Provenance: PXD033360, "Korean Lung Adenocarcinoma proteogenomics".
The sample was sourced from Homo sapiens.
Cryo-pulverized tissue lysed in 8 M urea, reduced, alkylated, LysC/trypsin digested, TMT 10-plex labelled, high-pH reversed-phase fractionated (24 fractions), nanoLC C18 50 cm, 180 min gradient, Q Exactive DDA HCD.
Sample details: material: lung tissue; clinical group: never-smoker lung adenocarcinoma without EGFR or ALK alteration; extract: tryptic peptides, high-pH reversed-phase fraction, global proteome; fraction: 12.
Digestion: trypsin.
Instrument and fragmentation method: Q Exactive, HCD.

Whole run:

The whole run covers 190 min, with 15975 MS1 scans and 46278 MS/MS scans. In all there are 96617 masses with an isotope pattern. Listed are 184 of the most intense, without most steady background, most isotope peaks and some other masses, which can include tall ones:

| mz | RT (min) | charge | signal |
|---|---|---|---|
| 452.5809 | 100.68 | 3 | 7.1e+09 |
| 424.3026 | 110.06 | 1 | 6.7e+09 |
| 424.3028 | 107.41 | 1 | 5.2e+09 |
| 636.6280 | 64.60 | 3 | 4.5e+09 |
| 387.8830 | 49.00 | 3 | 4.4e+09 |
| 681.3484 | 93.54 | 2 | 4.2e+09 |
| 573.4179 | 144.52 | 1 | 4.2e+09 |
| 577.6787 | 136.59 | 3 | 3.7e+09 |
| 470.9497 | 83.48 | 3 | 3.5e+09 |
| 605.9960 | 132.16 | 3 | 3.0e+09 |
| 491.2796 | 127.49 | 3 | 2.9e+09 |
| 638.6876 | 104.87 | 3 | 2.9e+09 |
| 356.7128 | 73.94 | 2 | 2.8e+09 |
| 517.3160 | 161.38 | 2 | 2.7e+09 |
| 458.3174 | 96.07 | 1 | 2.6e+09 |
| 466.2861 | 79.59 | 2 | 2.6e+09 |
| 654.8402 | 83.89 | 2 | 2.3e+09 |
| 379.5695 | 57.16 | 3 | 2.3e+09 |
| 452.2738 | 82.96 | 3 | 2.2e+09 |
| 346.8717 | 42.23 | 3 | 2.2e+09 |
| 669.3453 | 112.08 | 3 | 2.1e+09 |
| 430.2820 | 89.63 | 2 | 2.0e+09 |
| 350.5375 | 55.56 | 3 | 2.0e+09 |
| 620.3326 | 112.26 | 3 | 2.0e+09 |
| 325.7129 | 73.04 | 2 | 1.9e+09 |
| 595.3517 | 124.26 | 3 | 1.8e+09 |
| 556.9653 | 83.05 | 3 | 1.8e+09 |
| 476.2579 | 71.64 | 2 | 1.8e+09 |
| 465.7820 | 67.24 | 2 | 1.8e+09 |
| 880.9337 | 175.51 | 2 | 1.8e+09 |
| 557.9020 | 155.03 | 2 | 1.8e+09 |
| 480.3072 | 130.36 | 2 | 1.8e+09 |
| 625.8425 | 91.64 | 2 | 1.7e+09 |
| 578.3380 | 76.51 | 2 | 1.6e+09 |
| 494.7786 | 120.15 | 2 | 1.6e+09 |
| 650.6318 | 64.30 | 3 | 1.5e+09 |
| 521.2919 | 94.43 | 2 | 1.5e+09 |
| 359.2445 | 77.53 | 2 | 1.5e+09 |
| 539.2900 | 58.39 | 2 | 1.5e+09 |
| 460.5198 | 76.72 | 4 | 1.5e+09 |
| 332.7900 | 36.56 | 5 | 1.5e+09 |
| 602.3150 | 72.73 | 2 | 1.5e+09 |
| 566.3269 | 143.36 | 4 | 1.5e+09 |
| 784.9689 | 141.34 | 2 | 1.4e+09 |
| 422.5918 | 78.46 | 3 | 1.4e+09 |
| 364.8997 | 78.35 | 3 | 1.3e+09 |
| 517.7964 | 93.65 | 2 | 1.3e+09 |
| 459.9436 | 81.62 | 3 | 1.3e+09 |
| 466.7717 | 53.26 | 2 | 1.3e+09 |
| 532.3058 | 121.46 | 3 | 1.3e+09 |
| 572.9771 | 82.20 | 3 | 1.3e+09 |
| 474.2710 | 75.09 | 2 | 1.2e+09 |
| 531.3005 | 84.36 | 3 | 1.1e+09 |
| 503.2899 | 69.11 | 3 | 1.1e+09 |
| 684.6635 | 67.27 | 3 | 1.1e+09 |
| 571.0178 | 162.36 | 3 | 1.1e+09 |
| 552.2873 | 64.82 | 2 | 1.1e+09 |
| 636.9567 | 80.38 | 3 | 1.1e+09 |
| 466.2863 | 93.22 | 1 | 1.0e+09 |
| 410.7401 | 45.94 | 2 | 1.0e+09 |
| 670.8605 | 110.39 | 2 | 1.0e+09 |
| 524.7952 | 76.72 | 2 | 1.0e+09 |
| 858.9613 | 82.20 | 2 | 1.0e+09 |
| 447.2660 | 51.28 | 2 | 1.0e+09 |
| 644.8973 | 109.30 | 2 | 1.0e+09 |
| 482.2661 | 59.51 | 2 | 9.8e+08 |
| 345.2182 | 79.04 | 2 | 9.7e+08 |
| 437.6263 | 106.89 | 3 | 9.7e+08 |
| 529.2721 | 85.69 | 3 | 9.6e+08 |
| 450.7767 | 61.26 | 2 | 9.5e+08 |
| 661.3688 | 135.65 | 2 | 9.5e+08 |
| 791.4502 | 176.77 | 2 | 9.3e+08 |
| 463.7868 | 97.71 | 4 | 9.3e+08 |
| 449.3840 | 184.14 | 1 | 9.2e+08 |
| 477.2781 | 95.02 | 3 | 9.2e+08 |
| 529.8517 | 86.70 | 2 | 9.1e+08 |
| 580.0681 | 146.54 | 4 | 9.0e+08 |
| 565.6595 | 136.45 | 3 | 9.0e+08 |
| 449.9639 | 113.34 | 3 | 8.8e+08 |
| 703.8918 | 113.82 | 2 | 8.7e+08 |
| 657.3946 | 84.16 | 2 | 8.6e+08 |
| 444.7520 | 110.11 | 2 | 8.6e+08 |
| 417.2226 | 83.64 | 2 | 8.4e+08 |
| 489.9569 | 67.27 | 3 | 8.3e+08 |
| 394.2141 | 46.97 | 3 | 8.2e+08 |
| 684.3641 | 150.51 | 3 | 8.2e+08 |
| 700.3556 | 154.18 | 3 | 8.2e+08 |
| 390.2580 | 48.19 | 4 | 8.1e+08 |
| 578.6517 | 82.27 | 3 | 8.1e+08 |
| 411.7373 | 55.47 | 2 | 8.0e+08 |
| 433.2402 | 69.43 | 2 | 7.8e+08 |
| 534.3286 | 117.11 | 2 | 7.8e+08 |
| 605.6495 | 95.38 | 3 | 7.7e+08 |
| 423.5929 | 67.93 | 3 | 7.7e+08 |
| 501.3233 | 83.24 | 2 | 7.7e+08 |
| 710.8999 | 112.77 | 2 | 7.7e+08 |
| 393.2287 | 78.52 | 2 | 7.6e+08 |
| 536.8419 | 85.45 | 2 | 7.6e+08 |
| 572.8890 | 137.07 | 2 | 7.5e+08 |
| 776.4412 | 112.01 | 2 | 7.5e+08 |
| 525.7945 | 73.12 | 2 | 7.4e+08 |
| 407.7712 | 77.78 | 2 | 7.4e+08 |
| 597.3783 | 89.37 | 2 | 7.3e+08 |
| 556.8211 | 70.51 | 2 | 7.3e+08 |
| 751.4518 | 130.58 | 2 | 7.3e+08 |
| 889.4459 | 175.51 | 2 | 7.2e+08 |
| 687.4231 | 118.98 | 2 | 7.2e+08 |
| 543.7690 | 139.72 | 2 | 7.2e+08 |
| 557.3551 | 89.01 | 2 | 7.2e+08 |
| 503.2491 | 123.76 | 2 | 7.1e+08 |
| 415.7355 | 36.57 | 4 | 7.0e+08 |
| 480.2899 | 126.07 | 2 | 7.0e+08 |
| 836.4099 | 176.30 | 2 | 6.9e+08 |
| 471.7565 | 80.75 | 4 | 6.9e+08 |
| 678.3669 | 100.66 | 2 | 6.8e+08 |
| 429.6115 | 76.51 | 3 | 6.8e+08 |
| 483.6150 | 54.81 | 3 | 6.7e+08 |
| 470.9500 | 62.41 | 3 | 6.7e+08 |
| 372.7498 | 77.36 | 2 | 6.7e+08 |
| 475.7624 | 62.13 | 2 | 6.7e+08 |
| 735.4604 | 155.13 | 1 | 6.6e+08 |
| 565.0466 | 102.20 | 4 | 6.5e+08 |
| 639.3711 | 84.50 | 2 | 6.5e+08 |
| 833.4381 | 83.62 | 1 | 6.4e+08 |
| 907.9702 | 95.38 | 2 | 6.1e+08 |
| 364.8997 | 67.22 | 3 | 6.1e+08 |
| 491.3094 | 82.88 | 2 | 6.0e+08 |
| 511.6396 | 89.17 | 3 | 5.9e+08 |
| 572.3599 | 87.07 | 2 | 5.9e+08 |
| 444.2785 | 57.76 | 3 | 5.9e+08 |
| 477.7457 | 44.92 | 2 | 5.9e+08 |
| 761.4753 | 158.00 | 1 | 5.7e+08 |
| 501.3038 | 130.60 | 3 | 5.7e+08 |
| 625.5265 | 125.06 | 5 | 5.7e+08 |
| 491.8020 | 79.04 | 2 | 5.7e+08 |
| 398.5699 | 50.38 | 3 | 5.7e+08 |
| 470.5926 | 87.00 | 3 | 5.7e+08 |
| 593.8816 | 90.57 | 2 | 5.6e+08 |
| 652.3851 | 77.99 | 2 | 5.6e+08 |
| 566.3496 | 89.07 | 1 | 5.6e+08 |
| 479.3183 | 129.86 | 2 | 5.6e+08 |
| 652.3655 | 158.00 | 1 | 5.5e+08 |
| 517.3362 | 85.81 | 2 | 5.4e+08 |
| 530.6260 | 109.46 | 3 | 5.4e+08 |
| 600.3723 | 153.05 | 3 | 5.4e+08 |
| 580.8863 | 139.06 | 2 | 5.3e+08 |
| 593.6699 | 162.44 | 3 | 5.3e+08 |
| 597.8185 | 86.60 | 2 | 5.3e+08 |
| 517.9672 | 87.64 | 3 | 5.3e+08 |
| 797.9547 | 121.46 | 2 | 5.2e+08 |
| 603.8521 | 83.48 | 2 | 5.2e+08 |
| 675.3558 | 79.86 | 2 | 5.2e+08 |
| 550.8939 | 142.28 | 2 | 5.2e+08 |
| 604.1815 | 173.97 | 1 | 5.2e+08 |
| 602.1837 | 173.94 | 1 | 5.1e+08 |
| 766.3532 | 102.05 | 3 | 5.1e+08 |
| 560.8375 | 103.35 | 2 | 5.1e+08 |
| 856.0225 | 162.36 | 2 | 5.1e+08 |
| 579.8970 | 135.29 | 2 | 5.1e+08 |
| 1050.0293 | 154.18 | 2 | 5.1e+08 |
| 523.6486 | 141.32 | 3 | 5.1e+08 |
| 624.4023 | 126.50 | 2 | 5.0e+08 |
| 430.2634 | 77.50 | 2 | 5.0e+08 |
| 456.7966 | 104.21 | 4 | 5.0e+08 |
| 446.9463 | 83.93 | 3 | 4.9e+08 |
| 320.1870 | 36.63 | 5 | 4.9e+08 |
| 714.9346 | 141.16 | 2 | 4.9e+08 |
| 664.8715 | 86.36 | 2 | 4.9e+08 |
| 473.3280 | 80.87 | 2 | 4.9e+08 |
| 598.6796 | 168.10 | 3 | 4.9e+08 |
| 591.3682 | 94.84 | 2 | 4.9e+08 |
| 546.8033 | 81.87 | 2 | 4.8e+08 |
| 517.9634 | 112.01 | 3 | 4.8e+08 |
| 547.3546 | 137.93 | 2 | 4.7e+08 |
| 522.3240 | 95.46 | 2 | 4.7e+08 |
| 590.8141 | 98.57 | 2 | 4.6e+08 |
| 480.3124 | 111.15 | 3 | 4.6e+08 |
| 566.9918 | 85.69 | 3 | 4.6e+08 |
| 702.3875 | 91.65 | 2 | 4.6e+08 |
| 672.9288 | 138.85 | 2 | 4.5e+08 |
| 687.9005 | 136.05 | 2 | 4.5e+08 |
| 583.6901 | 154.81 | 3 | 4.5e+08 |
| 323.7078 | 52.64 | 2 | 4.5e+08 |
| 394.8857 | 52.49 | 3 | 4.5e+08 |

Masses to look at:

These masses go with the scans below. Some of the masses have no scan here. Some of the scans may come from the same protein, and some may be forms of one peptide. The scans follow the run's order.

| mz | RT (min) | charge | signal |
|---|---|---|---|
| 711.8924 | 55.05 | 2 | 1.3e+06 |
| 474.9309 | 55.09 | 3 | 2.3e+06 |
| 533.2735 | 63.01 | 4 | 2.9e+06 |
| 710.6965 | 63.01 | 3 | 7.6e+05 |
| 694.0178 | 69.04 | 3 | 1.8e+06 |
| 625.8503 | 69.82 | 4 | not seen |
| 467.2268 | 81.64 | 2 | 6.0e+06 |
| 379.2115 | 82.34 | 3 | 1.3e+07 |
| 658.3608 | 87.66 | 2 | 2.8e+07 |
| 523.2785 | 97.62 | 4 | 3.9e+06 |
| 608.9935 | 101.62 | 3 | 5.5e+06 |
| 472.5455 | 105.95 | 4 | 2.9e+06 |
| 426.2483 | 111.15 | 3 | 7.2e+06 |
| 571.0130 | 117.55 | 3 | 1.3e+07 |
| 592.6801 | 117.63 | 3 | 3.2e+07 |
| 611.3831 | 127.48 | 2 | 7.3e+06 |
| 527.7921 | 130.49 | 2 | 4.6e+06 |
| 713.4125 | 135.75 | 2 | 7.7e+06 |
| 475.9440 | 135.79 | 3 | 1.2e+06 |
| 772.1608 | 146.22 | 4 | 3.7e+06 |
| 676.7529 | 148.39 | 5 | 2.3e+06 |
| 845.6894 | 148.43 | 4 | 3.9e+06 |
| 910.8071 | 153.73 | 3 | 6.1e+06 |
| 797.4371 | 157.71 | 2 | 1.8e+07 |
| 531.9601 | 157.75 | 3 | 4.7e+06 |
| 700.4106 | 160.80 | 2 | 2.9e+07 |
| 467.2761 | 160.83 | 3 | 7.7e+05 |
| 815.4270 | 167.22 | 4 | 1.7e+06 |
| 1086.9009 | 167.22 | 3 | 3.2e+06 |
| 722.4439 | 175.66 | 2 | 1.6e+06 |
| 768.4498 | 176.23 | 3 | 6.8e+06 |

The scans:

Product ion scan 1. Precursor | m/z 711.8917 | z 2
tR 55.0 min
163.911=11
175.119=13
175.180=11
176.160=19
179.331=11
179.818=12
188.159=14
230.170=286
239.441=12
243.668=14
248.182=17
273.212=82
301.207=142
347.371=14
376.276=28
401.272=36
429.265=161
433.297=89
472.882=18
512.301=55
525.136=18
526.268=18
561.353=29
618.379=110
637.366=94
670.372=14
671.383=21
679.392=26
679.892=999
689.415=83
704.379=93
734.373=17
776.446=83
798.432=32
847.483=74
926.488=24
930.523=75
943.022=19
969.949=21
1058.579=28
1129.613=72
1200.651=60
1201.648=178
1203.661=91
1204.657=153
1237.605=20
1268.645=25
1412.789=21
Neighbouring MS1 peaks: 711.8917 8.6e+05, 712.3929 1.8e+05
Assignment: (+229.16)-AQM(+15.99)ASAGQGK(+229.16)
Assignment confidence: 99%
Lower-ranked matches: n/a
Protein: Myosin-14 (MYH14, Q7Z406)
Labelled peaks:
ion	m/z
cleaved tag	230.170
a1	273.212
b1	301.207
y1	376.276
a2	401.272
b2	429.265
y2	433.297
b3-CH4SO	512.301
y3	561.353
y4	618.379
b5-CH4SO	670.372
precursor-CH4SO++	679.892
y5	689.415
b5	734.373
y6	776.446
b7-CH4SO	798.432
y7	847.483
b8-CH4SO	926.488
y8-CH4SO	930.523
y9-CH4SO	1058.579

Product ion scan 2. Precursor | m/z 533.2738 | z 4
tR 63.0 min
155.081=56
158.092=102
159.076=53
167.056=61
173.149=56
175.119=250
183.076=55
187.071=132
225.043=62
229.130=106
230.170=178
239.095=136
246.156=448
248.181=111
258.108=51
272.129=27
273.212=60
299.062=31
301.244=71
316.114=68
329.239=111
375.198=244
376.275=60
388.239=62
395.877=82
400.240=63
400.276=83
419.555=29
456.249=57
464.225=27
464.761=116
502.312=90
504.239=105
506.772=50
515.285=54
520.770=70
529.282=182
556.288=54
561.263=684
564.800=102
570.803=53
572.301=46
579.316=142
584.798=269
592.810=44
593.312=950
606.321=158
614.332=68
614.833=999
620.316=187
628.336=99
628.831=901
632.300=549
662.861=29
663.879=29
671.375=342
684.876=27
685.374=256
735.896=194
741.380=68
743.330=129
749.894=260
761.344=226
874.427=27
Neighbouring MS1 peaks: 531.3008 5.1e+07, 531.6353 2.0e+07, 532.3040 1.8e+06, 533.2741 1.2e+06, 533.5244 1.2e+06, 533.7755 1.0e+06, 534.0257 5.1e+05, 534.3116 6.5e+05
Assignment: (+229.16)-RRQEEEAGALEAGEEAR
Assignment confidence: 99%
Lower-ranked matches: n/a
Protein: Myosin-14 (MYH14, Q7Z406)
Labelled peaks:
ion	m/z
y1-NH3	158.092
GE-CO internal	159.076
y1	175.119
GE internal	187.071
y2-NH3	229.130
cleaved tag	230.170
y2	246.156
QE internal	258.108
y5-H2O++	272.129
GEE internal	316.114
y3	375.198
b8+++	395.877
b4++	400.240
b9+++	419.555
b5-NH3++	456.249
y9-H2O++	464.225
b5++	464.761
y4	504.239
b6-NH3++	520.770
b6++	529.282
b7-NH3++	556.288
y5	561.263
b7++	564.800
b8-NH3++	584.798
b8++	593.312
b9-NH3++	620.316
b9++	628.831
y6	632.300
b10++	685.374
b11-NH3++	741.380
y7-H2O	743.330
b11++	749.894
y7	761.344
y8	874.427

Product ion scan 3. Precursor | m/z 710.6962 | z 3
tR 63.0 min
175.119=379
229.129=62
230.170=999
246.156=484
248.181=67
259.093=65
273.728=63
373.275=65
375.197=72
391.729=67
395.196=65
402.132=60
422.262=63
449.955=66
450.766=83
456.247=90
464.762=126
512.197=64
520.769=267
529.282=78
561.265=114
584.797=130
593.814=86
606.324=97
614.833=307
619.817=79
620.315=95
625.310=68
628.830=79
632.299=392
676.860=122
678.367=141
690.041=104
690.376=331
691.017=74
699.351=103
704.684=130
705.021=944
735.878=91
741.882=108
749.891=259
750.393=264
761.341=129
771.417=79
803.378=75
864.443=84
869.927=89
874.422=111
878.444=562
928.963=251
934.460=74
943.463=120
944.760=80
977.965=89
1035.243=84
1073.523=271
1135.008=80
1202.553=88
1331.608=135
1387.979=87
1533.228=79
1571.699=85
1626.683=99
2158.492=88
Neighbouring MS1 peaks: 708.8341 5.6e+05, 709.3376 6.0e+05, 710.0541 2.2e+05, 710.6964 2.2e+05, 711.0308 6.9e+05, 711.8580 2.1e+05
The same neutral mass as scan 2, in a different charge state and at about the same time. Recurring here: scan 2's b11++, y1, y2, y3, y5, y6, y7 and y8.
Assignment: (+229.16)-RRQEEEAGALEAGEEAR
Assignment confidence: 99%
Lower-ranked matches: n/a
Protein: Myosin-14 (MYH14, Q7Z406)
Labelled peaks:
ion	m/z
y1	175.119
y2-NH3	229.129
cleaved tag	230.170
y2	246.156
EE internal	259.093
y3	375.197
b4-NH3++	391.729
b5-NH3++	456.247
b5++	464.762
b6-NH3++	520.769
b6++	529.282
y5	561.265
b8-NH3++	584.797
b9-NH3++	620.315
b9++	628.830
y6	632.299
b10-NH3++	676.860
precursor-NH3+++	705.021
b11++	749.891
b11++ isotope	750.393
y7	761.341
b14-NH3++	869.927
y8	874.422
b14++	878.444
b15-NH3++	934.460
y11	1073.523
y12	1202.553
y13	1331.608

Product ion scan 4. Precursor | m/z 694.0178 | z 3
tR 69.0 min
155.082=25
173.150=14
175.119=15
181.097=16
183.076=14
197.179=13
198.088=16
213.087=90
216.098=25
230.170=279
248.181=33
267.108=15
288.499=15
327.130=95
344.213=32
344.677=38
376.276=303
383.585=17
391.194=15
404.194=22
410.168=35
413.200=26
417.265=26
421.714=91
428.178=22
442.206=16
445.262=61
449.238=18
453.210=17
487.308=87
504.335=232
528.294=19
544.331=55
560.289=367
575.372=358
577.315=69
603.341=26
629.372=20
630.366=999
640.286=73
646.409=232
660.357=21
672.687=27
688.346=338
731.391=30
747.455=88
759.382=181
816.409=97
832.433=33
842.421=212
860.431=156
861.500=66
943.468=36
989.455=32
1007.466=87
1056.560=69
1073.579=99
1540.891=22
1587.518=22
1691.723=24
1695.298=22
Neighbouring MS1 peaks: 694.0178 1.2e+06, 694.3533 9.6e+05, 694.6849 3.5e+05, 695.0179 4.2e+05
Assignment: (+229.16)-NTDQATM(+15.99)PDNTAAQK(+229.16)
Assignment confidence: 99%
Lower-ranked matches: n/a
Protein: Myosin-14 (MYH14, Q7Z406)
Labelled peaks:
ion	m/z
NT-H2O internal	198.088
PD internal	213.087
NT internal	216.098
cleaved tag	230.170
PDN internal	327.130
b1	344.213
y1	376.276
a2	417.265
PDNT internal	428.178
b2	445.262
y2-NH3	487.308
y2	504.335
b3	560.289
y3	575.372
y4	646.409
precursor-CH4SO+++	672.687
b4	688.346
a5	731.391
y5	747.455
b5	759.382
a6	832.433
b6-H2O	842.421
b6	860.431
y6	861.500
b7-CH4SO	943.468
b7-H2O	989.455
b7	1007.466
y8-NH3	1056.560
y8	1073.579

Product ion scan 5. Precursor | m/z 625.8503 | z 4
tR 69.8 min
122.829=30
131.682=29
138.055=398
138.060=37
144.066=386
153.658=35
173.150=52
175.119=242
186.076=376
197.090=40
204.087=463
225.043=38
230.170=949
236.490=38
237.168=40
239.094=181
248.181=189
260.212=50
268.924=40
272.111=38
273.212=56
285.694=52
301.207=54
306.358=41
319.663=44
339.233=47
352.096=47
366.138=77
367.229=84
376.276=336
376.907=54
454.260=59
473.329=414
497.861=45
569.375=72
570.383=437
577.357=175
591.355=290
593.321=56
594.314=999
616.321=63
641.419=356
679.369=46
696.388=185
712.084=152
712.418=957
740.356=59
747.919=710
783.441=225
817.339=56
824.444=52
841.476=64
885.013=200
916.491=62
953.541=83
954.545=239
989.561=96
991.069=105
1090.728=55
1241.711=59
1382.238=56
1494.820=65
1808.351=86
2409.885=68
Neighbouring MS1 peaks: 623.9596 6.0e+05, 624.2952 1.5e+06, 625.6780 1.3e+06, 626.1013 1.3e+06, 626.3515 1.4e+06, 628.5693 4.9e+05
Assignment: (+229.16)-HSLEQK(+229.16)PTDAPPK(+229.16) with O-linked sugar of composition HexNAc1Hex1 (+365.132 Da); the site is not settled
Assignment confidence: 90%
Lower-ranked matches: n/a
Protein: HLA class II histocompatibility antigen gamma chain (CD74, P04233)
Labelled peaks:
ion	m/z
ox HexNAc fragment	138.055
ox HexNAc fragment	144.066
ox HexNAc-H2O	186.076
ox HexNAc	204.087
cleaved tag	230.170
y2++	237.168
y3++	285.694
a1	339.233
ox HexHexNAc	366.138
b1	367.229
y1	376.276
b2	454.260
y2	473.329
y3	570.383
b6++	591.355
y4	641.419
b4	696.388
Y0+++	712.418
b9++	747.919
b10++	783.441
b5	824.444
y12++	885.013
y7	954.545
b9	1494.820

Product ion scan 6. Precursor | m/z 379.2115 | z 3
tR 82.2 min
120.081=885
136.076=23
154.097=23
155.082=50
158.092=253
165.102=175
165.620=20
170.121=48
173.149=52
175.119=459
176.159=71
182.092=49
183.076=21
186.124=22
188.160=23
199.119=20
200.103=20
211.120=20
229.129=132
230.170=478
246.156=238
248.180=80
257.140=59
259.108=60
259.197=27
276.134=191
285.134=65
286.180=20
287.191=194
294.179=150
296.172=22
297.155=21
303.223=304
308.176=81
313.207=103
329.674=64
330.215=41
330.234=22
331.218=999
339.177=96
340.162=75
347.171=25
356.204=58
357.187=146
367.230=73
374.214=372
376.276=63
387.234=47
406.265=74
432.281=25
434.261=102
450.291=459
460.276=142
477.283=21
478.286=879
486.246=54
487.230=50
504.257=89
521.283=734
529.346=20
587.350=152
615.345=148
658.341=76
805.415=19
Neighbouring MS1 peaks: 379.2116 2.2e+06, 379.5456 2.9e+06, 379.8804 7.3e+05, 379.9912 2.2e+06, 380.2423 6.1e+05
Assignment: (+229.16)-TFHFQAR
Assignment confidence: 99%
Lower-ranked matches: n/a
Protein: Oxysterol-binding protein-related protein 9 (OSBPL9, Q96SU4)
Labelled peaks:
ion	m/z
F immonium	120.081
y1-NH3	158.092
y1	175.119
QA internal	200.103
y2-NH3	229.129
cleaved tag	230.170
y2	246.156
FH-CO internal	257.140
FQ internal	276.134
FH internal	285.134
a1	303.223
b3++	308.176
y5++	329.674
b1	331.218
FQA internal	347.171
y3-H2O	356.204
y3-NH3	357.187
y3	374.214
a2	450.291
b2-H2O	460.276
b2	478.286
y4-NH3	504.257
y4	521.283
a3	587.350
b3	615.345
y5	658.341
y6	805.415

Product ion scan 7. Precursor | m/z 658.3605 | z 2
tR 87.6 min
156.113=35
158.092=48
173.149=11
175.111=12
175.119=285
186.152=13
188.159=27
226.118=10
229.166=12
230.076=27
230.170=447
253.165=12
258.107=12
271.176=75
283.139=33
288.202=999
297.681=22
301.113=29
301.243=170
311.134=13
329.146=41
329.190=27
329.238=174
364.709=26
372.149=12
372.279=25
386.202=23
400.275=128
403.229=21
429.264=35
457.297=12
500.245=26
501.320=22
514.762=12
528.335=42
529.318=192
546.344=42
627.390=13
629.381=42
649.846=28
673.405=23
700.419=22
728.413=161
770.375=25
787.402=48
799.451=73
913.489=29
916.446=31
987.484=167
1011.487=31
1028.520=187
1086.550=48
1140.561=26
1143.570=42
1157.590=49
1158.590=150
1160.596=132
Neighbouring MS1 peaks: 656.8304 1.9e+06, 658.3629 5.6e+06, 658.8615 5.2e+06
Assignment: (+229.16)-VAEQAANDLR
Assignment confidence: 99%
Lower-ranked matches: n/a
Protein: Myosin-14 (MYH14, Q7Z406)
Labelled peaks:
ion	m/z
y1-NH3	158.092
y1	175.119
ND internal	230.076
cleaved tag	230.170
EQ internal	258.107
y2-NH3	271.176
y2	288.202
AND internal	301.113
a1	301.243
AEQ-H2O internal	311.134
AEQ internal	329.146
b1	329.238
AAND internal	372.149
a2	372.279
y3-NH3	386.202
b2	400.275
y3	403.229
y4-NH3	500.245
a3	501.320
b3	529.318
precursor-NH3++	649.846
a5	700.419
b5	728.413
y7-NH3	770.375
y7	787.402
b6	799.451
b7	913.489
y8	916.446
y9	987.484
b8-NH3	1011.487
b8	1028.520

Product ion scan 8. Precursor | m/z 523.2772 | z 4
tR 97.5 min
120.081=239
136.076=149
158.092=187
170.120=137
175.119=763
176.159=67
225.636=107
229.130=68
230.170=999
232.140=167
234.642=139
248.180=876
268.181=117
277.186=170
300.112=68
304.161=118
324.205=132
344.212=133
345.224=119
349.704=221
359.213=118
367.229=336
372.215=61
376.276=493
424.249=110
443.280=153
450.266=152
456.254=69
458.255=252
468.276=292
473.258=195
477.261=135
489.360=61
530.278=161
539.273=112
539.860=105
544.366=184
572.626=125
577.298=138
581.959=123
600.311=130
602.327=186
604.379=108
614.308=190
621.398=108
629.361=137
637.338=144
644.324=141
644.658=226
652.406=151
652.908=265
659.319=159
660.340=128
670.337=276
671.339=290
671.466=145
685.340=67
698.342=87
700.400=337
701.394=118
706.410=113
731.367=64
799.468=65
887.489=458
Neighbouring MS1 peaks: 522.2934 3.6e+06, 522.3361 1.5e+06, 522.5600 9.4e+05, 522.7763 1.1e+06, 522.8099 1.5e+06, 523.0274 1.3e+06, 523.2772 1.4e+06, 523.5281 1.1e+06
Assignment: (+229.16)-EQGDRIC(+57.02)RLEEQLGR isolated at M+2
Assignment confidence: 99%
Lower-ranked matches: n/a
Protein: Coronin-1B (CORO1B, Q9BR76)
Labelled peaks:
ion	m/z
y1-NH3	158.092
y1	175.119
cleaved tag	230.170
y2	232.140
y3	345.224
b1	359.213
y4-NH3	456.254
y11+++	477.261
b11+++	539.273
y14+++	577.298
b12+++	581.959
y5	602.327
b8-NH3++	614.308
y10++	637.338
b4	659.319
y6	731.367

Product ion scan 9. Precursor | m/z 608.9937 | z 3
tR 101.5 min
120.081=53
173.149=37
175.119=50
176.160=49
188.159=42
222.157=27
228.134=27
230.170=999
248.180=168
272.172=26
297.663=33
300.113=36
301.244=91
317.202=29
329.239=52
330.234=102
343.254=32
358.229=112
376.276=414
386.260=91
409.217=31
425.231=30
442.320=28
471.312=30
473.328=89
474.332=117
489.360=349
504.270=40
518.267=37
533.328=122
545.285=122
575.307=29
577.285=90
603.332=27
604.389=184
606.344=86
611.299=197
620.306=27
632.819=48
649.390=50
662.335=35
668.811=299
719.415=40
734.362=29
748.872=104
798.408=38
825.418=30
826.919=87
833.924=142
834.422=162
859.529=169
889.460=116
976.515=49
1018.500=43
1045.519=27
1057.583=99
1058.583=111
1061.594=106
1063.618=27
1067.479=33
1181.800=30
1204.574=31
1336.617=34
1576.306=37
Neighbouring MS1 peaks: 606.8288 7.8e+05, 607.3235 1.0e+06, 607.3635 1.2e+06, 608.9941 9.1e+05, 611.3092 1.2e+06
Assignment: (+229.16)-VGFC(+57.02)RGEADDLK(+229.16)
Assignment confidence: 99%
Lower-ranked matches: n/a
Protein: Nidogen-2 (NID2, Q14112)
Labelled peaks:
ion	m/z
F immonium	120.081
cleaved tag	230.170
a1	301.244
b1	329.239
y1	376.276
b2	386.260
b5++	425.231
y2	489.360
b7++	518.267
b3	533.328
y3	604.389
b9++	611.299
b10++	668.811
y4	719.415
y11++	748.872
b6-NH3	889.460
y7	976.515
b7-NH3	1018.500
b10	1336.617

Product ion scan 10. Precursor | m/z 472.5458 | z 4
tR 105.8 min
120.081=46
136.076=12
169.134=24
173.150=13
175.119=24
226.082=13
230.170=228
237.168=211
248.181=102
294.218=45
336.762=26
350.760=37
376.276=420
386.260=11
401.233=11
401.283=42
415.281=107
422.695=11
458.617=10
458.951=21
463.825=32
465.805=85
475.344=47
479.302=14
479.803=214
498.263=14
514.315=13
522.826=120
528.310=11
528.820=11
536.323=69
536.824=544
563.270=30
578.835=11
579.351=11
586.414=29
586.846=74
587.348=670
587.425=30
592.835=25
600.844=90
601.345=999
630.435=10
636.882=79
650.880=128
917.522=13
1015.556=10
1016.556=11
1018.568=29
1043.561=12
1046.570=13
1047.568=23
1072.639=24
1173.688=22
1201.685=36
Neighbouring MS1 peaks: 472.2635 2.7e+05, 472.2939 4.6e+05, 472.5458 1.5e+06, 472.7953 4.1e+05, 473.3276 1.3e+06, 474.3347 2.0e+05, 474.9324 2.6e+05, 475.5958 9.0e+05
Assignment: (+229.16)-K(+229.16)LEENEVIPK(+229.16) isolated at M+1
Assignment confidence: 99%
Lower-ranked matches: n/a
Protein: Syndecan-4 (SDC4, P31431)
Labelled peaks:
ion	m/z
cleaved tag	230.170
y2++	237.168
b1++	294.218
b2++	350.760
y1	376.276
b3++	415.281
b4++	479.803
b5-NH3++	528.310
b5++	536.824
y3	586.414
b1	587.425
b6-NH3++	592.835
b6++	601.345
b7++	650.880
b5	1072.639
a6	1173.688
b6	1201.685

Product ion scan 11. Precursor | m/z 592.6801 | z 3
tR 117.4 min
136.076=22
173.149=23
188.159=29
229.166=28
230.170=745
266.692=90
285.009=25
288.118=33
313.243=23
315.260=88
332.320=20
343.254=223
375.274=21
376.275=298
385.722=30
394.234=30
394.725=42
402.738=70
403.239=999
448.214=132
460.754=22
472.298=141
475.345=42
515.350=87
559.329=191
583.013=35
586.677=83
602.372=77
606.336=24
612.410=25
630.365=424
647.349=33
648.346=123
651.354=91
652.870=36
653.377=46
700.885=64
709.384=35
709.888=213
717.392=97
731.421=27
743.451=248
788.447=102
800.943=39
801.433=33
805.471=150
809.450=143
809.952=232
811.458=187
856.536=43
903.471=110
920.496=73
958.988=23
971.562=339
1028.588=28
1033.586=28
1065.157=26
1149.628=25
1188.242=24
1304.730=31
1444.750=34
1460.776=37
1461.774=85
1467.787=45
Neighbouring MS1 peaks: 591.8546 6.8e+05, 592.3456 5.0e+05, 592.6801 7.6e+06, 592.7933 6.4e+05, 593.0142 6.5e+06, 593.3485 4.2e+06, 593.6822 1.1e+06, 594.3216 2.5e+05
Assignment: (+229.16)-IESALLDGSERK(+229.16)
Assignment confidence: 99%
Lower-ranked matches: n/a
Protein: Nidogen-2 (NID2, Q14112)
Labelled peaks:
ion	m/z
cleaved tag	230.170
y2++	266.692
ESA internal	288.118
a1	315.260
b1	343.254
y1	376.275
y5-H2O++	394.234
y5-NH3++	394.725
y5++	403.239
y6++	460.754
b2	472.298
y2-NH3	515.350
b3	559.329
precursor-H2O+++	586.677
a4	602.372
b4	630.365
y10++	652.870
y10++ isotope	653.377
b11++	700.885
y11++	717.392
y4-NH3	731.421
b5	743.451
y5-NH3	788.447
y5	805.471
b6	856.536
y6-NH3	903.471
y6	920.496
b7	971.562
b8	1028.588
y7	1033.586
y10	1304.730

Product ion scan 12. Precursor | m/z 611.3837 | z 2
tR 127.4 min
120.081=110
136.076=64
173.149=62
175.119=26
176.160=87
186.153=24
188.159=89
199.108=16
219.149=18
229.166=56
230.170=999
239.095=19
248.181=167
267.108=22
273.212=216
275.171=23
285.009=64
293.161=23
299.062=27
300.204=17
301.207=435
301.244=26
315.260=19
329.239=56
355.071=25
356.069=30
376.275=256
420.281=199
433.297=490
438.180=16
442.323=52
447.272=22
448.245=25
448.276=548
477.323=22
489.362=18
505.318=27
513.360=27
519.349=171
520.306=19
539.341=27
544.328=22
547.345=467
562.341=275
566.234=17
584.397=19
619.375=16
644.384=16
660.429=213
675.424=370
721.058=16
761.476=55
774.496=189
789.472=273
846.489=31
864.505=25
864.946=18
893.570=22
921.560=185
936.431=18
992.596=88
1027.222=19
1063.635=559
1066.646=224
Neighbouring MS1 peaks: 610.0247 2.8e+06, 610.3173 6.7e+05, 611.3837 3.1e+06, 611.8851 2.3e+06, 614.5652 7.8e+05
Assignment: (+229.16)-AFVLEGK(+229.16)
Assignment confidence: 99%
Lower-ranked matches: n/a
Protein: Trans-Golgi network integral membrane protein 2 (TGOLN2, O43493)
Labelled peaks:
ion	m/z
F immonium	120.081
cleaved tag	230.170
a1	273.212
b1	301.207
y1	376.275
a2	420.281
y2	433.297
b2	448.276
a3	519.349
y3-H2O	544.328
b3	547.345
y3	562.341
b4	660.429
y4	675.424
a5	761.476
y5	774.496
b5	789.472
b6	846.489
y6	921.560

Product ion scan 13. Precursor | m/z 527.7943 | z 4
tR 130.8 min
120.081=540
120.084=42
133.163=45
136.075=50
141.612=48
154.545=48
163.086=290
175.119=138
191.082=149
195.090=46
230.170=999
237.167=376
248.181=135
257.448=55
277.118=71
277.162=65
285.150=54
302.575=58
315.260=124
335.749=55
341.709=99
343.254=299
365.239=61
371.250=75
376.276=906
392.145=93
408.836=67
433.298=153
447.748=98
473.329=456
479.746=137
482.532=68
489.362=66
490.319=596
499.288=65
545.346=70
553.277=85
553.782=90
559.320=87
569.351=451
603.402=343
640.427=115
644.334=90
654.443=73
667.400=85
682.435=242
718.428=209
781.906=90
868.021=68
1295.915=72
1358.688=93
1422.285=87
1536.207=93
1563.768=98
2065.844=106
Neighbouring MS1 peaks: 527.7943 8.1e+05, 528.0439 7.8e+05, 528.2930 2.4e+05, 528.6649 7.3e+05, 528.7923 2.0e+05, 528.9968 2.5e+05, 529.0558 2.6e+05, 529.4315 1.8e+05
Assignment: (+229.16)-TTIHEM(+15.99)FLSTLDPK(+229.16) isolated at M+1
Assignment confidence: 70%
Lower-ranked matches: n/a
Protein: Acyl-coenzyme A thioesterase 9, mitochondrial (ACOT9, Q9Y305), if the peptide is right
Labelled peaks:
ion	m/z
F immonium	120.081
cleaved tag	230.170
y2++	237.167
b4++	341.709
y1	376.276
y2	473.329
b6++	479.746
b3	545.346
b7++	553.277
b7++ isotope	553.782
b9-H2O++	644.334
y11++	781.906

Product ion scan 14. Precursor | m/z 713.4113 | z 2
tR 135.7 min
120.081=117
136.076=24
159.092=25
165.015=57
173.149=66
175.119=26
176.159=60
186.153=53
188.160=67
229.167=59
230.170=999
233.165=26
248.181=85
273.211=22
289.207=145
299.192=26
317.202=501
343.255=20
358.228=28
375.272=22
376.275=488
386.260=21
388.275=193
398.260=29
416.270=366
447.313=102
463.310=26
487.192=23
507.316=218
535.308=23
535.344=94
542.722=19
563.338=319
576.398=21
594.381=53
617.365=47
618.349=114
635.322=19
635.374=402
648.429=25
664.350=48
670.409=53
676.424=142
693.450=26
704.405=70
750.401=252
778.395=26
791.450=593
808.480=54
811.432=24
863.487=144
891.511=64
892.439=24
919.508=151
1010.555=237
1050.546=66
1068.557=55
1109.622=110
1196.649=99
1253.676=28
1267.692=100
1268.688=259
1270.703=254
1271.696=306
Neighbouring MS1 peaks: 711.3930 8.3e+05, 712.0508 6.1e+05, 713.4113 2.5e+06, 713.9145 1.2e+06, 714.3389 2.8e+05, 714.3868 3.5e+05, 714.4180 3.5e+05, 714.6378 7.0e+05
Assignment: (+229.16)-SVFLDQMK(+229.16)
Assignment confidence: 99%
Lower-ranked matches: n/a
Protein: eIF5-mimic protein 1 (BZW2, Q9Y6E2)
Labelled peaks:
ion	m/z
F immonium	120.081
cleaved tag	230.170
a1	289.207
b1	317.202
y1	376.275
a2	388.275
b2-H2O	398.260
b2	416.270
y2	507.316
a3	535.344
b3	563.338
y3-H2O	617.365
y3-NH3	618.349
y3	635.374
a4	648.429
b4	676.424
precursor-H2O++	704.405
y4	750.401
b5	791.450
y5	863.487
a6	891.511
b6	919.508
y6	1010.555
b7	1050.546
y7	1109.622

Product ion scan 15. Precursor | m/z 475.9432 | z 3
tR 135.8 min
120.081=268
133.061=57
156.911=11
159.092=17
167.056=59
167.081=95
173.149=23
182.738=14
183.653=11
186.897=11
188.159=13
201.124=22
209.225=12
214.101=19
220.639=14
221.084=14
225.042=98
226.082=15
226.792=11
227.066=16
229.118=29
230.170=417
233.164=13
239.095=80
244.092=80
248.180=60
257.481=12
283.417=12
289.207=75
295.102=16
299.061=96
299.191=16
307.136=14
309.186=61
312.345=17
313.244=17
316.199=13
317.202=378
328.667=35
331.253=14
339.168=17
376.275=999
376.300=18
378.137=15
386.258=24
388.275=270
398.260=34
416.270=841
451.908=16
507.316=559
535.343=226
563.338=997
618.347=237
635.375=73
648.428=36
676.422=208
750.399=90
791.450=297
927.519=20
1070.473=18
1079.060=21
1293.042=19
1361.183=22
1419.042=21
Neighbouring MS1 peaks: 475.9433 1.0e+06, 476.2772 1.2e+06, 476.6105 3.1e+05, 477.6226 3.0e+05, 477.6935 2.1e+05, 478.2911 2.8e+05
The same neutral mass as scan 14, at another charge and at about the same time. Shared peaks include scan 14's b2, b3, b4, b5, y1, y2, y3 and y4.
Assignment: (+229.16)-SVFLDQMK(+229.16)
Assignment confidence: 99%
Lower-ranked matches: n/a
Protein: eIF5-mimic protein 1 (BZW2, Q9Y6E2)
Labelled peaks:
ion	m/z
F immonium	120.081
LD-CO internal	201.124
LD internal	229.118
cleaved tag	230.170
DQ internal	244.092
a1	289.207
b1	317.202
y1	376.275
a2	388.275
b2-H2O	398.260
b2	416.270
y2	507.316
a3	535.343
b3	563.338
y3-NH3	618.347
y3	635.375
a4	648.428
b4	676.422
y4	750.399
b5	791.450

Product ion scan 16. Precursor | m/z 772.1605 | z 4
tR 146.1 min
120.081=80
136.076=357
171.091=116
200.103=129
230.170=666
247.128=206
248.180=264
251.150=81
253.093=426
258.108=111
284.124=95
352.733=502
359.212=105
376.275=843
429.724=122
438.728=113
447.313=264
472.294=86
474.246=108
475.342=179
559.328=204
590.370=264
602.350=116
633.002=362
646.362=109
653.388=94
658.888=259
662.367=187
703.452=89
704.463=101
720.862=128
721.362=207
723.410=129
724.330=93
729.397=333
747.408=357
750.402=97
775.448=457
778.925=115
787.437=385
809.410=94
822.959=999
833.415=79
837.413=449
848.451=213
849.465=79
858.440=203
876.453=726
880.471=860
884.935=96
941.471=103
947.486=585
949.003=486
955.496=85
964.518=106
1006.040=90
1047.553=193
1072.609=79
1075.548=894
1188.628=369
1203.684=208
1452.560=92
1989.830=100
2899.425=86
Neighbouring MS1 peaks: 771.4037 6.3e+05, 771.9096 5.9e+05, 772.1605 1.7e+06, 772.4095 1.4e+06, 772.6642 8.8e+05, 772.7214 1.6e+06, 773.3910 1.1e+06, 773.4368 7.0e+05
Assignment: (+229.16)-ELSSTEAQLHDAQELLQEETRAK(+229.16) isolated at M+1
Assignment confidence: 99%
Lower-ranked matches: n/a
Protein: Myosin-14 (MYH14, Q7Z406)
Labelled peaks:
ion	m/z
AQ internal	200.103
cleaved tag	230.170
LH internal	251.150
HD internal	253.093
QE internal	258.108
y4++	352.733
b1	359.212
y1	376.275
y2	447.313
b2	472.294
b3	559.328
y8++	602.350
y14+++	633.002
b4	646.362
y9++	658.888
y4	704.463
b11++	720.862
b11++ isotope	721.362
y10++	723.410
b5-H2O	729.397
b5	747.408
y11-NH3++	778.925
y11++	787.437
y12++	822.959
a6	848.451
b6-H2O	858.440
b6	876.453
y13++	880.471
b14++	884.935
b15++	941.471
b7	947.486
y14++	949.003
a8	1047.553
b8	1075.548
b9	1188.628
y8	1203.684

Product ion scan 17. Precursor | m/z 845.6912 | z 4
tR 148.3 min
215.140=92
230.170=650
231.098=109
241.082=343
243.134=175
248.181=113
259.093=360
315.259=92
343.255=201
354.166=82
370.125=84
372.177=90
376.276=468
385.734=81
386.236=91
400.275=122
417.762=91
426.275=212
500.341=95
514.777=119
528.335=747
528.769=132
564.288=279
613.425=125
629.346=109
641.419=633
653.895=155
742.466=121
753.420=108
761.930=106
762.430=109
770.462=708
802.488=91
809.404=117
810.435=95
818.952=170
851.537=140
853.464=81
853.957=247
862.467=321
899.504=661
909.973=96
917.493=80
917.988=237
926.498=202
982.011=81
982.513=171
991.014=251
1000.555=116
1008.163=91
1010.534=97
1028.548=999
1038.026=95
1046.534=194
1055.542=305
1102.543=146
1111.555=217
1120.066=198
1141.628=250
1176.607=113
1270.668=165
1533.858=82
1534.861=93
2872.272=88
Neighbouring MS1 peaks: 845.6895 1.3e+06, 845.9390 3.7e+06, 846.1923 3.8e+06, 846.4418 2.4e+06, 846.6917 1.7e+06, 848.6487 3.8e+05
Assignment: (+229.16)-LGQLEEELEEEQSNSELLNDRYRK(+229.16)
Assignment confidence: 99%
Lower-ranked matches: n/a
Protein: Myosin-14 (MYH14, Q7Z406)
Labelled peaks:
ion	m/z
LE-CO internal	215.140
cleaved tag	230.170
EE-CO internal	231.098
EE-H2O internal	241.082
LE internal	243.134
EE internal	259.093
a1	315.259
b1	343.255
LEE-H2O internal	354.166
LEE internal	372.177
y1	376.276
b2	400.275
y4-NH3++	417.762
y4++	426.275
a3	500.341
b3	528.335
a4	613.425
b4	641.419
y8++	653.895
a5	742.466
y10++	761.930
y10++ isotope	762.430
b5	770.462
y11-NH3++	810.435
y11++	818.952
y4	851.537
y12-H2O++	853.464
y12-NH3++	853.957
y12++	862.467
b6	899.504
y13-H2O++	917.493
y13-NH3++	917.988
y13++	926.498
y14-H2O++	982.011
y14-NH3++	982.513
y14++	991.014
a7	1000.555
b7-H2O	1010.534
b7	1028.548
y15-H2O++	1046.534
y15++	1055.542
y16-NH3++	1111.555
y16++	1120.066
b8	1141.628
y17++	1176.607
b9	1270.668

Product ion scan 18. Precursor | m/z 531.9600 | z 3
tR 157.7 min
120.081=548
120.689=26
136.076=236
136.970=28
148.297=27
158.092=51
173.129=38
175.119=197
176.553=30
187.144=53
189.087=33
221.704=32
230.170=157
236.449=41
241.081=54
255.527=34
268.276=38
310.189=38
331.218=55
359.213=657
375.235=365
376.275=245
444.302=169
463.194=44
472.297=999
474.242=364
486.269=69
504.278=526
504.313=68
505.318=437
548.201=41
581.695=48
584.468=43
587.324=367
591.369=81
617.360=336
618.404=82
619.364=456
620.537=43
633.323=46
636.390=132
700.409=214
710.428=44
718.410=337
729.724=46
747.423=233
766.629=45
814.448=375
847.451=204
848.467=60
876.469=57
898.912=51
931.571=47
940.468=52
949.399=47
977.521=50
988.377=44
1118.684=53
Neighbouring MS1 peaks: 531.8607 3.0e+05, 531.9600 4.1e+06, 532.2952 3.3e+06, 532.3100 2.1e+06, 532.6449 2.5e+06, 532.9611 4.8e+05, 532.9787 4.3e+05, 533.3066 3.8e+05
Assignment: (+229.16)-ELFQETLESLR
Assignment confidence: 99%
Lower-ranked matches: n/a
Protein: Myosin-14 (MYH14, Q7Z406)
Labelled peaks:
ion	m/z
F immonium	120.081
y1-NH3	158.092
y1	175.119
cleaved tag	230.170
a1	331.218
b1	359.213
y3	375.235
a2	444.302
b2	472.297
y4-H2O	486.269
y4	504.278
a3	591.369
y5	617.360
b3	619.364
y6	718.410
b4	747.423
y7	847.451
a5	848.467
b5	876.469
b6	977.521
Further peaks fit a co-eluting peptide: (+229.16)-EDILNYLEK(+229.16) (3+), giving y1 376.275, b2 474.242, y2 505.318, b3 587.324, y3 618.404, b4 700.409, b5 814.448

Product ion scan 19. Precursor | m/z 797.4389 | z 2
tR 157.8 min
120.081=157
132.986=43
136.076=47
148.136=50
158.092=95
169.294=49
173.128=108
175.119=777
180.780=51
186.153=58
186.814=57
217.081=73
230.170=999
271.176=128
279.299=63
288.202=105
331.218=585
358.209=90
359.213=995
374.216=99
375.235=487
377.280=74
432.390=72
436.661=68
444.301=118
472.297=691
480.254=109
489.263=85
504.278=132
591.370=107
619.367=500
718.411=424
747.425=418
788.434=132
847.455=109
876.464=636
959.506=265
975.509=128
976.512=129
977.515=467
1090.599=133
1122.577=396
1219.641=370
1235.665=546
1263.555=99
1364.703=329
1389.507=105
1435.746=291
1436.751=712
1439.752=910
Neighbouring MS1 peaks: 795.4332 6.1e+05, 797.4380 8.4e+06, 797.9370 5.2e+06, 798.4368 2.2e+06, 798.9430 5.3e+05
The same neutral mass as scan 18, at another charge and at about the same time. Recurring here: that scan's b4, b5, b6, y1, y3, y4, y6 and y7.
Assignment: (+229.16)-ELFQETLESLR
Assignment confidence: 99%
Lower-ranked matches: n/a
Protein: Myosin-14 (MYH14, Q7Z406)
Labelled peaks:
ion	m/z
F immonium	120.081
y1-NH3	158.092
y1	175.119
ES internal	217.081
cleaved tag	230.170
y2-NH3	271.176
y2	288.202
a1	331.218
y3-NH3	358.209
b1	359.213
y3	375.235
a2	444.301
b2	472.297
y4	504.278
a3	591.370
b3	619.367
y6	718.411
b4	747.425
precursor-H2O++	788.434
y7	847.455
b5	876.464
b6-H2O	959.506
y8	975.509
y8 isotope	976.512
b6	977.515
b7	1090.599
y9	1122.577
b8	1219.641
y10	1235.665

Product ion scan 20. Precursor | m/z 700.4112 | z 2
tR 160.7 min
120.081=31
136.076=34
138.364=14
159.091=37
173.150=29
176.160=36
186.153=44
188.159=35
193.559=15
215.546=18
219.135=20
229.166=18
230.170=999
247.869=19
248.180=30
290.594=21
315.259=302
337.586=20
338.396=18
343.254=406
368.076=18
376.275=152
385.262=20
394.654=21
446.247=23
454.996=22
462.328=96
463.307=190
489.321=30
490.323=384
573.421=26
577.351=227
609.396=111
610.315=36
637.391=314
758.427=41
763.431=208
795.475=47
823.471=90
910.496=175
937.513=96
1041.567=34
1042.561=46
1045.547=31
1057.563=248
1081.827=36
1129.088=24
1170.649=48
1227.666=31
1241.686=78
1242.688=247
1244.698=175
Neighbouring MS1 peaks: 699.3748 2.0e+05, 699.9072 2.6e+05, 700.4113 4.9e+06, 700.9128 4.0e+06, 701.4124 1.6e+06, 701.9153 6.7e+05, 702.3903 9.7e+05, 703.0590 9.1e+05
Assignment: (+229.16)-LFFWNSK(+229.16)
Assignment confidence: 99%
Lower-ranked matches: n/a
Protein: Cytoplasmic aconitate hydratase (ACO1, P21399)
Labelled peaks:
ion	m/z
F immonium	120.081
W immonium	159.091
cleaved tag	230.170
a1	315.259
b1	343.254
y1	376.275
a2	462.328
y2	463.307
b2	490.323
y3	577.351
a3	609.396
b3	637.391
y4	763.431
a4	795.475
b4	823.471
y5	910.496
b5	937.513
y6	1057.563

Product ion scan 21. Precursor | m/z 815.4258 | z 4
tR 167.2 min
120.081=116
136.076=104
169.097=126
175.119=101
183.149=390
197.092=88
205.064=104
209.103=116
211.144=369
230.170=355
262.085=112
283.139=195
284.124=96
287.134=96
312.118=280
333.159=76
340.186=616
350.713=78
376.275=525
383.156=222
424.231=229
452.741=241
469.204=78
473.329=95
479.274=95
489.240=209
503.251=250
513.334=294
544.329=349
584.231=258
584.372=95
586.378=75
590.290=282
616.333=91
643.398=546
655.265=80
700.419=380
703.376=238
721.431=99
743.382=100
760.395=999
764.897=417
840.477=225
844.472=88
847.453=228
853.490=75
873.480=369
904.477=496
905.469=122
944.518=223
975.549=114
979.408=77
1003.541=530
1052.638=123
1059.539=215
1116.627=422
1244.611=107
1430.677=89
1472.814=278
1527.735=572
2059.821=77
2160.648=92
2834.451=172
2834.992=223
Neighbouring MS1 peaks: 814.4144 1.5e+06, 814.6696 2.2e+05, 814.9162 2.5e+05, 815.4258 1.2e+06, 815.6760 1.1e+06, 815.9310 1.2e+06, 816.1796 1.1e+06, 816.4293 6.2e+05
Assignment: (+229.16)-SNLVGM(+15.99)GVIPLEYLPGENADALGLTGQER
Assignment confidence: 99%
Lower-ranked matches: n/a
Protein: Cytoplasmic aconitate hydratase (ACO1, P21399)
Labelled peaks:
ion	m/z
Y immonium	136.076
y1	175.119
IP-CO internal	183.149
GM(+15.99) internal	205.064
IP internal	211.144
cleaved tag	230.170
GM(+15.99)G internal	262.085
PGE internal	284.124
y2-NH3	287.134
PLE internal	340.186
PGENA internal	469.204
y4	489.240
PLEY internal	503.251
b3	544.329
PGENAD internal	584.231
y5	590.290
PLEYL internal	616.333
b4	643.398
b5	700.419
y6	703.376
y7	760.395
b7-CH4SO	840.477
b6	847.453
y8	873.480
b7	904.477
y9	944.518
a8	975.549
b8	1003.541
y10	1059.539
b9	1116.627
y12	1244.611
y14	1430.677
y15	1527.735

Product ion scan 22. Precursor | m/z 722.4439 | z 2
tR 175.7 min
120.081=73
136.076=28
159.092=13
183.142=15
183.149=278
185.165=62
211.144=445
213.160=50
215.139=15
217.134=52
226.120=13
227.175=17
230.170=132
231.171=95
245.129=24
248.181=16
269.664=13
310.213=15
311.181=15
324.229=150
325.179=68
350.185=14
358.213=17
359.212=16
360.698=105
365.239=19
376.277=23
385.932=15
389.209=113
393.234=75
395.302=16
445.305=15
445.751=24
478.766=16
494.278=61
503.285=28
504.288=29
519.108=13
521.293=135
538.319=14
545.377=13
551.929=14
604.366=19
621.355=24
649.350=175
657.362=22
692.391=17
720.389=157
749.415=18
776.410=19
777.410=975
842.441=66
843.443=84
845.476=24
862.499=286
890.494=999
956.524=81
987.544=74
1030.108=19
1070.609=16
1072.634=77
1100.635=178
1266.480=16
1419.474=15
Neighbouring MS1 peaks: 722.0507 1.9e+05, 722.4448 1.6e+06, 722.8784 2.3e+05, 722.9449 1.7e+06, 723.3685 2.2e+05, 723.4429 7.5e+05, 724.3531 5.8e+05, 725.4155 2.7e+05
Assignment: (+229.16)-YQQAGLPLIVL
Assignment confidence: 99%
Lower-ranked matches: n/a
Protein: Cytoplasmic aconitate hydratase (ACO1, P21399)
Labelled peaks:
ion	m/z
Y immonium	136.076
LP-CO internal	183.149
LP internal	211.144
y2-H2O	213.160
LI internal	227.175
cleaved tag	230.170
y2	231.171
LPL internal	324.229
a1	365.239
b1	393.234
b2-H2O	503.285
b2	521.293
a3	621.355
b3	649.350
a4	692.391
b4	720.389
a5	749.415
b5	777.410
a6	862.499
b6	890.494
b7	987.544
a8	1072.634
b8	1100.635

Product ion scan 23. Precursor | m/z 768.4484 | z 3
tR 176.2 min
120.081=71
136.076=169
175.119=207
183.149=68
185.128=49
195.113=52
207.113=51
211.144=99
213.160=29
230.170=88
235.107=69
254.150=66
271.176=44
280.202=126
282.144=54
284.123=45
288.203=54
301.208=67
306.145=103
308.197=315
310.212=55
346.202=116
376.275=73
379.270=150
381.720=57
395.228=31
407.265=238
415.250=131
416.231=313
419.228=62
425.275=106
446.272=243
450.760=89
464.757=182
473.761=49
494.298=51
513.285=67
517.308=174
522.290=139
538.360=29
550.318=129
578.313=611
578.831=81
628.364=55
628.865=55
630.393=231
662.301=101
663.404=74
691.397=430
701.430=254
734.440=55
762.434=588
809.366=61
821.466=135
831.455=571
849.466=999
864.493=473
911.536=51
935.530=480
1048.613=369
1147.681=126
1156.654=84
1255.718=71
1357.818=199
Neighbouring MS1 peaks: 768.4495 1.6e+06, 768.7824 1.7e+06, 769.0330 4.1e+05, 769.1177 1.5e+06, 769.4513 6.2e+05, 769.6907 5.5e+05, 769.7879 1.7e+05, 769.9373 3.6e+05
Assignment: (+229.16)-ANYLASPPLVIAYAIAGTIR
Assignment confidence: 99%
Lower-ranked matches: n/a
Protein: Cytoplasmic aconitate hydratase (ACO1, P21399)
Labelled peaks:
ion	m/z
Y immonium	136.076
y1	175.119
PL-CO internal	183.149
LA internal	185.128
PP internal	195.113
AY-CO internal	207.113
PL internal	211.144
LV internal	213.160
cleaved tag	230.170
AY internal	235.107
y2-NH3	271.176
SPP internal	282.144
y2	288.203
b1	301.208
AYA internal	306.145
PPL internal	308.197
PLV internal	310.212
SPPL internal	395.228
PPLV internal	407.265
b2	415.250
IAYA internal	419.228
y4	446.272
y5	517.308
a3	550.318
b3	578.313
y6	630.393
a4	663.404
b4	691.397
y7	701.430
a5	734.440
b5	762.434
a6	821.466
b6-H2O	831.455
b6	849.466
y8	864.493
y9	935.530
y10	1048.613
y11	1147.681
b9	1156.654
b10	1255.718
y13	1357.818

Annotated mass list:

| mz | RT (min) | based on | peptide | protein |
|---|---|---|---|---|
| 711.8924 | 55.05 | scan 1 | (+229.16)-AQM(+15.99)ASAGQGK(+229.16) | MYH14 |
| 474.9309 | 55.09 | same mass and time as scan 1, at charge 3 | (+229.16)-AQM(+15.99)ASAGQGK(+229.16) | MYH14 |
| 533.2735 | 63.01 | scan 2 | (+229.16)-RRQEEEAGALEAGEEAR | MYH14 |
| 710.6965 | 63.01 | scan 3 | (+229.16)-RRQEEEAGALEAGEEAR | MYH14 |
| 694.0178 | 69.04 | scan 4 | (+229.16)-NTDQATM(+15.99)PDNTAAQK(+229.16) | MYH14 |
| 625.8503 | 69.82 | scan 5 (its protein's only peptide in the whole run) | (+229.16)-HSLEQK(+229.16)PTDAPPK(+229.16) and O-linked sugar of composition HexNAc1Hex1 (+365.132 Da), position not fixed by the fragments | CD74 (rests on one peptide) |
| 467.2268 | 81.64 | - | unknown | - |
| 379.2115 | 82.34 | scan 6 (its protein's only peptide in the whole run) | (+229.16)-TFHFQAR | OSBPL9 (rests on one peptide) |
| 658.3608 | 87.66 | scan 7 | (+229.16)-VAEQAANDLR | MYH14 |
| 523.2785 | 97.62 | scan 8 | (+229.16)-EQGDRIC(+57.02)RLEEQLGR isolated at M+2 | CORO1B |
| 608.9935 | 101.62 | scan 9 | (+229.16)-VGFC(+57.02)RGEADDLK(+229.16) | NID2 |
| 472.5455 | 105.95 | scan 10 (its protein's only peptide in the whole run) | (+229.16)-K(+229.16)LEENEVIPK(+229.16) isolated at M+1 | SDC4 (rests on one peptide) |
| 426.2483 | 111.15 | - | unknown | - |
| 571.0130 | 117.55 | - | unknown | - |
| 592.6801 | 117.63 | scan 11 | (+229.16)-IESALLDGSERK(+229.16) | NID2 |
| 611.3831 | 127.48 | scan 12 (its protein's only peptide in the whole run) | (+229.16)-AFVLEGK(+229.16) | TGOLN2 (rests on one peptide) |
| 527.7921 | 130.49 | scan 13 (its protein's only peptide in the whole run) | (+229.16)-TTIHEM(+15.99)FLSTLDPK(+229.16) isolated at M+1 (uncertain) | ACOT9, if the peptide is right (rests on one peptide) |
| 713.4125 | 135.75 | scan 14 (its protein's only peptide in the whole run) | (+229.16)-SVFLDQMK(+229.16) | BZW2 (rests on one peptide) |
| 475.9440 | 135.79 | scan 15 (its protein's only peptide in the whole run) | (+229.16)-SVFLDQMK(+229.16) | BZW2 (rests on one peptide) |
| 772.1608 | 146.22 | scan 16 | (+229.16)-ELSSTEAQLHDAQELLQEETRAK(+229.16) isolated at M+1 | MYH14 |
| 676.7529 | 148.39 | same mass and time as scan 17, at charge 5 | (+229.16)-LGQLEEELEEEQSNSELLNDRYRK(+229.16) | MYH14 |
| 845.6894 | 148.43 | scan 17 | (+229.16)-LGQLEEELEEEQSNSELLNDRYRK(+229.16) | MYH14 |
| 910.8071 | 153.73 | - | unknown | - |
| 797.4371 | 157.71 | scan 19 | (+229.16)-ELFQETLESLR | MYH14 |
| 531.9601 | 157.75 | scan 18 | (+229.16)-ELFQETLESLR | MYH14 |
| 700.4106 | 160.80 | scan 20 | (+229.16)-LFFWNSK(+229.16) | ACO1 |
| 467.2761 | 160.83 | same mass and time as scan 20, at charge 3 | (+229.16)-LFFWNSK(+229.16) | ACO1 |
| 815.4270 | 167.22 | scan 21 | (+229.16)-SNLVGM(+15.99)GVIPLEYLPGENADALGLTGQER | ACO1 |
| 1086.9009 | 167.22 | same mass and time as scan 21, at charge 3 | (+229.16)-SNLVGM(+15.99)GVIPLEYLPGENADALGLTGQER | ACO1 |
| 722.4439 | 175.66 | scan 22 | (+229.16)-YQQAGLPLIVL | ACO1 |
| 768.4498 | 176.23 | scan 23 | (+229.16)-ANYLASPPLVIAYAIAGTIR | ACO1 |

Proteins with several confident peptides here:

- Scans 1, 2, 3, 4, 7, 16, 17, 18 and 19: 7 peptides of Myosin-14 (MYH14, Q7Z406). These scans cover residues 343-353, 385-399, 1326-1348, 1395-1411, 1553-1562, 1648-1657 and 1755-1778 of its 1995 residues.
- Scans 9 and 11: 2 peptides of Nidogen-2 (NID2, Q14112). These scans cover residues 225-236 and 1210-1221 of its 1375 residues.
- Scans 20, 21, 22 and 23: 4 peptides of Cytoplasmic aconitate hydratase (ACO1, P21399). These scans cover residues 548-567, 633-639, 759-769 and 806-834 of its 889 residues.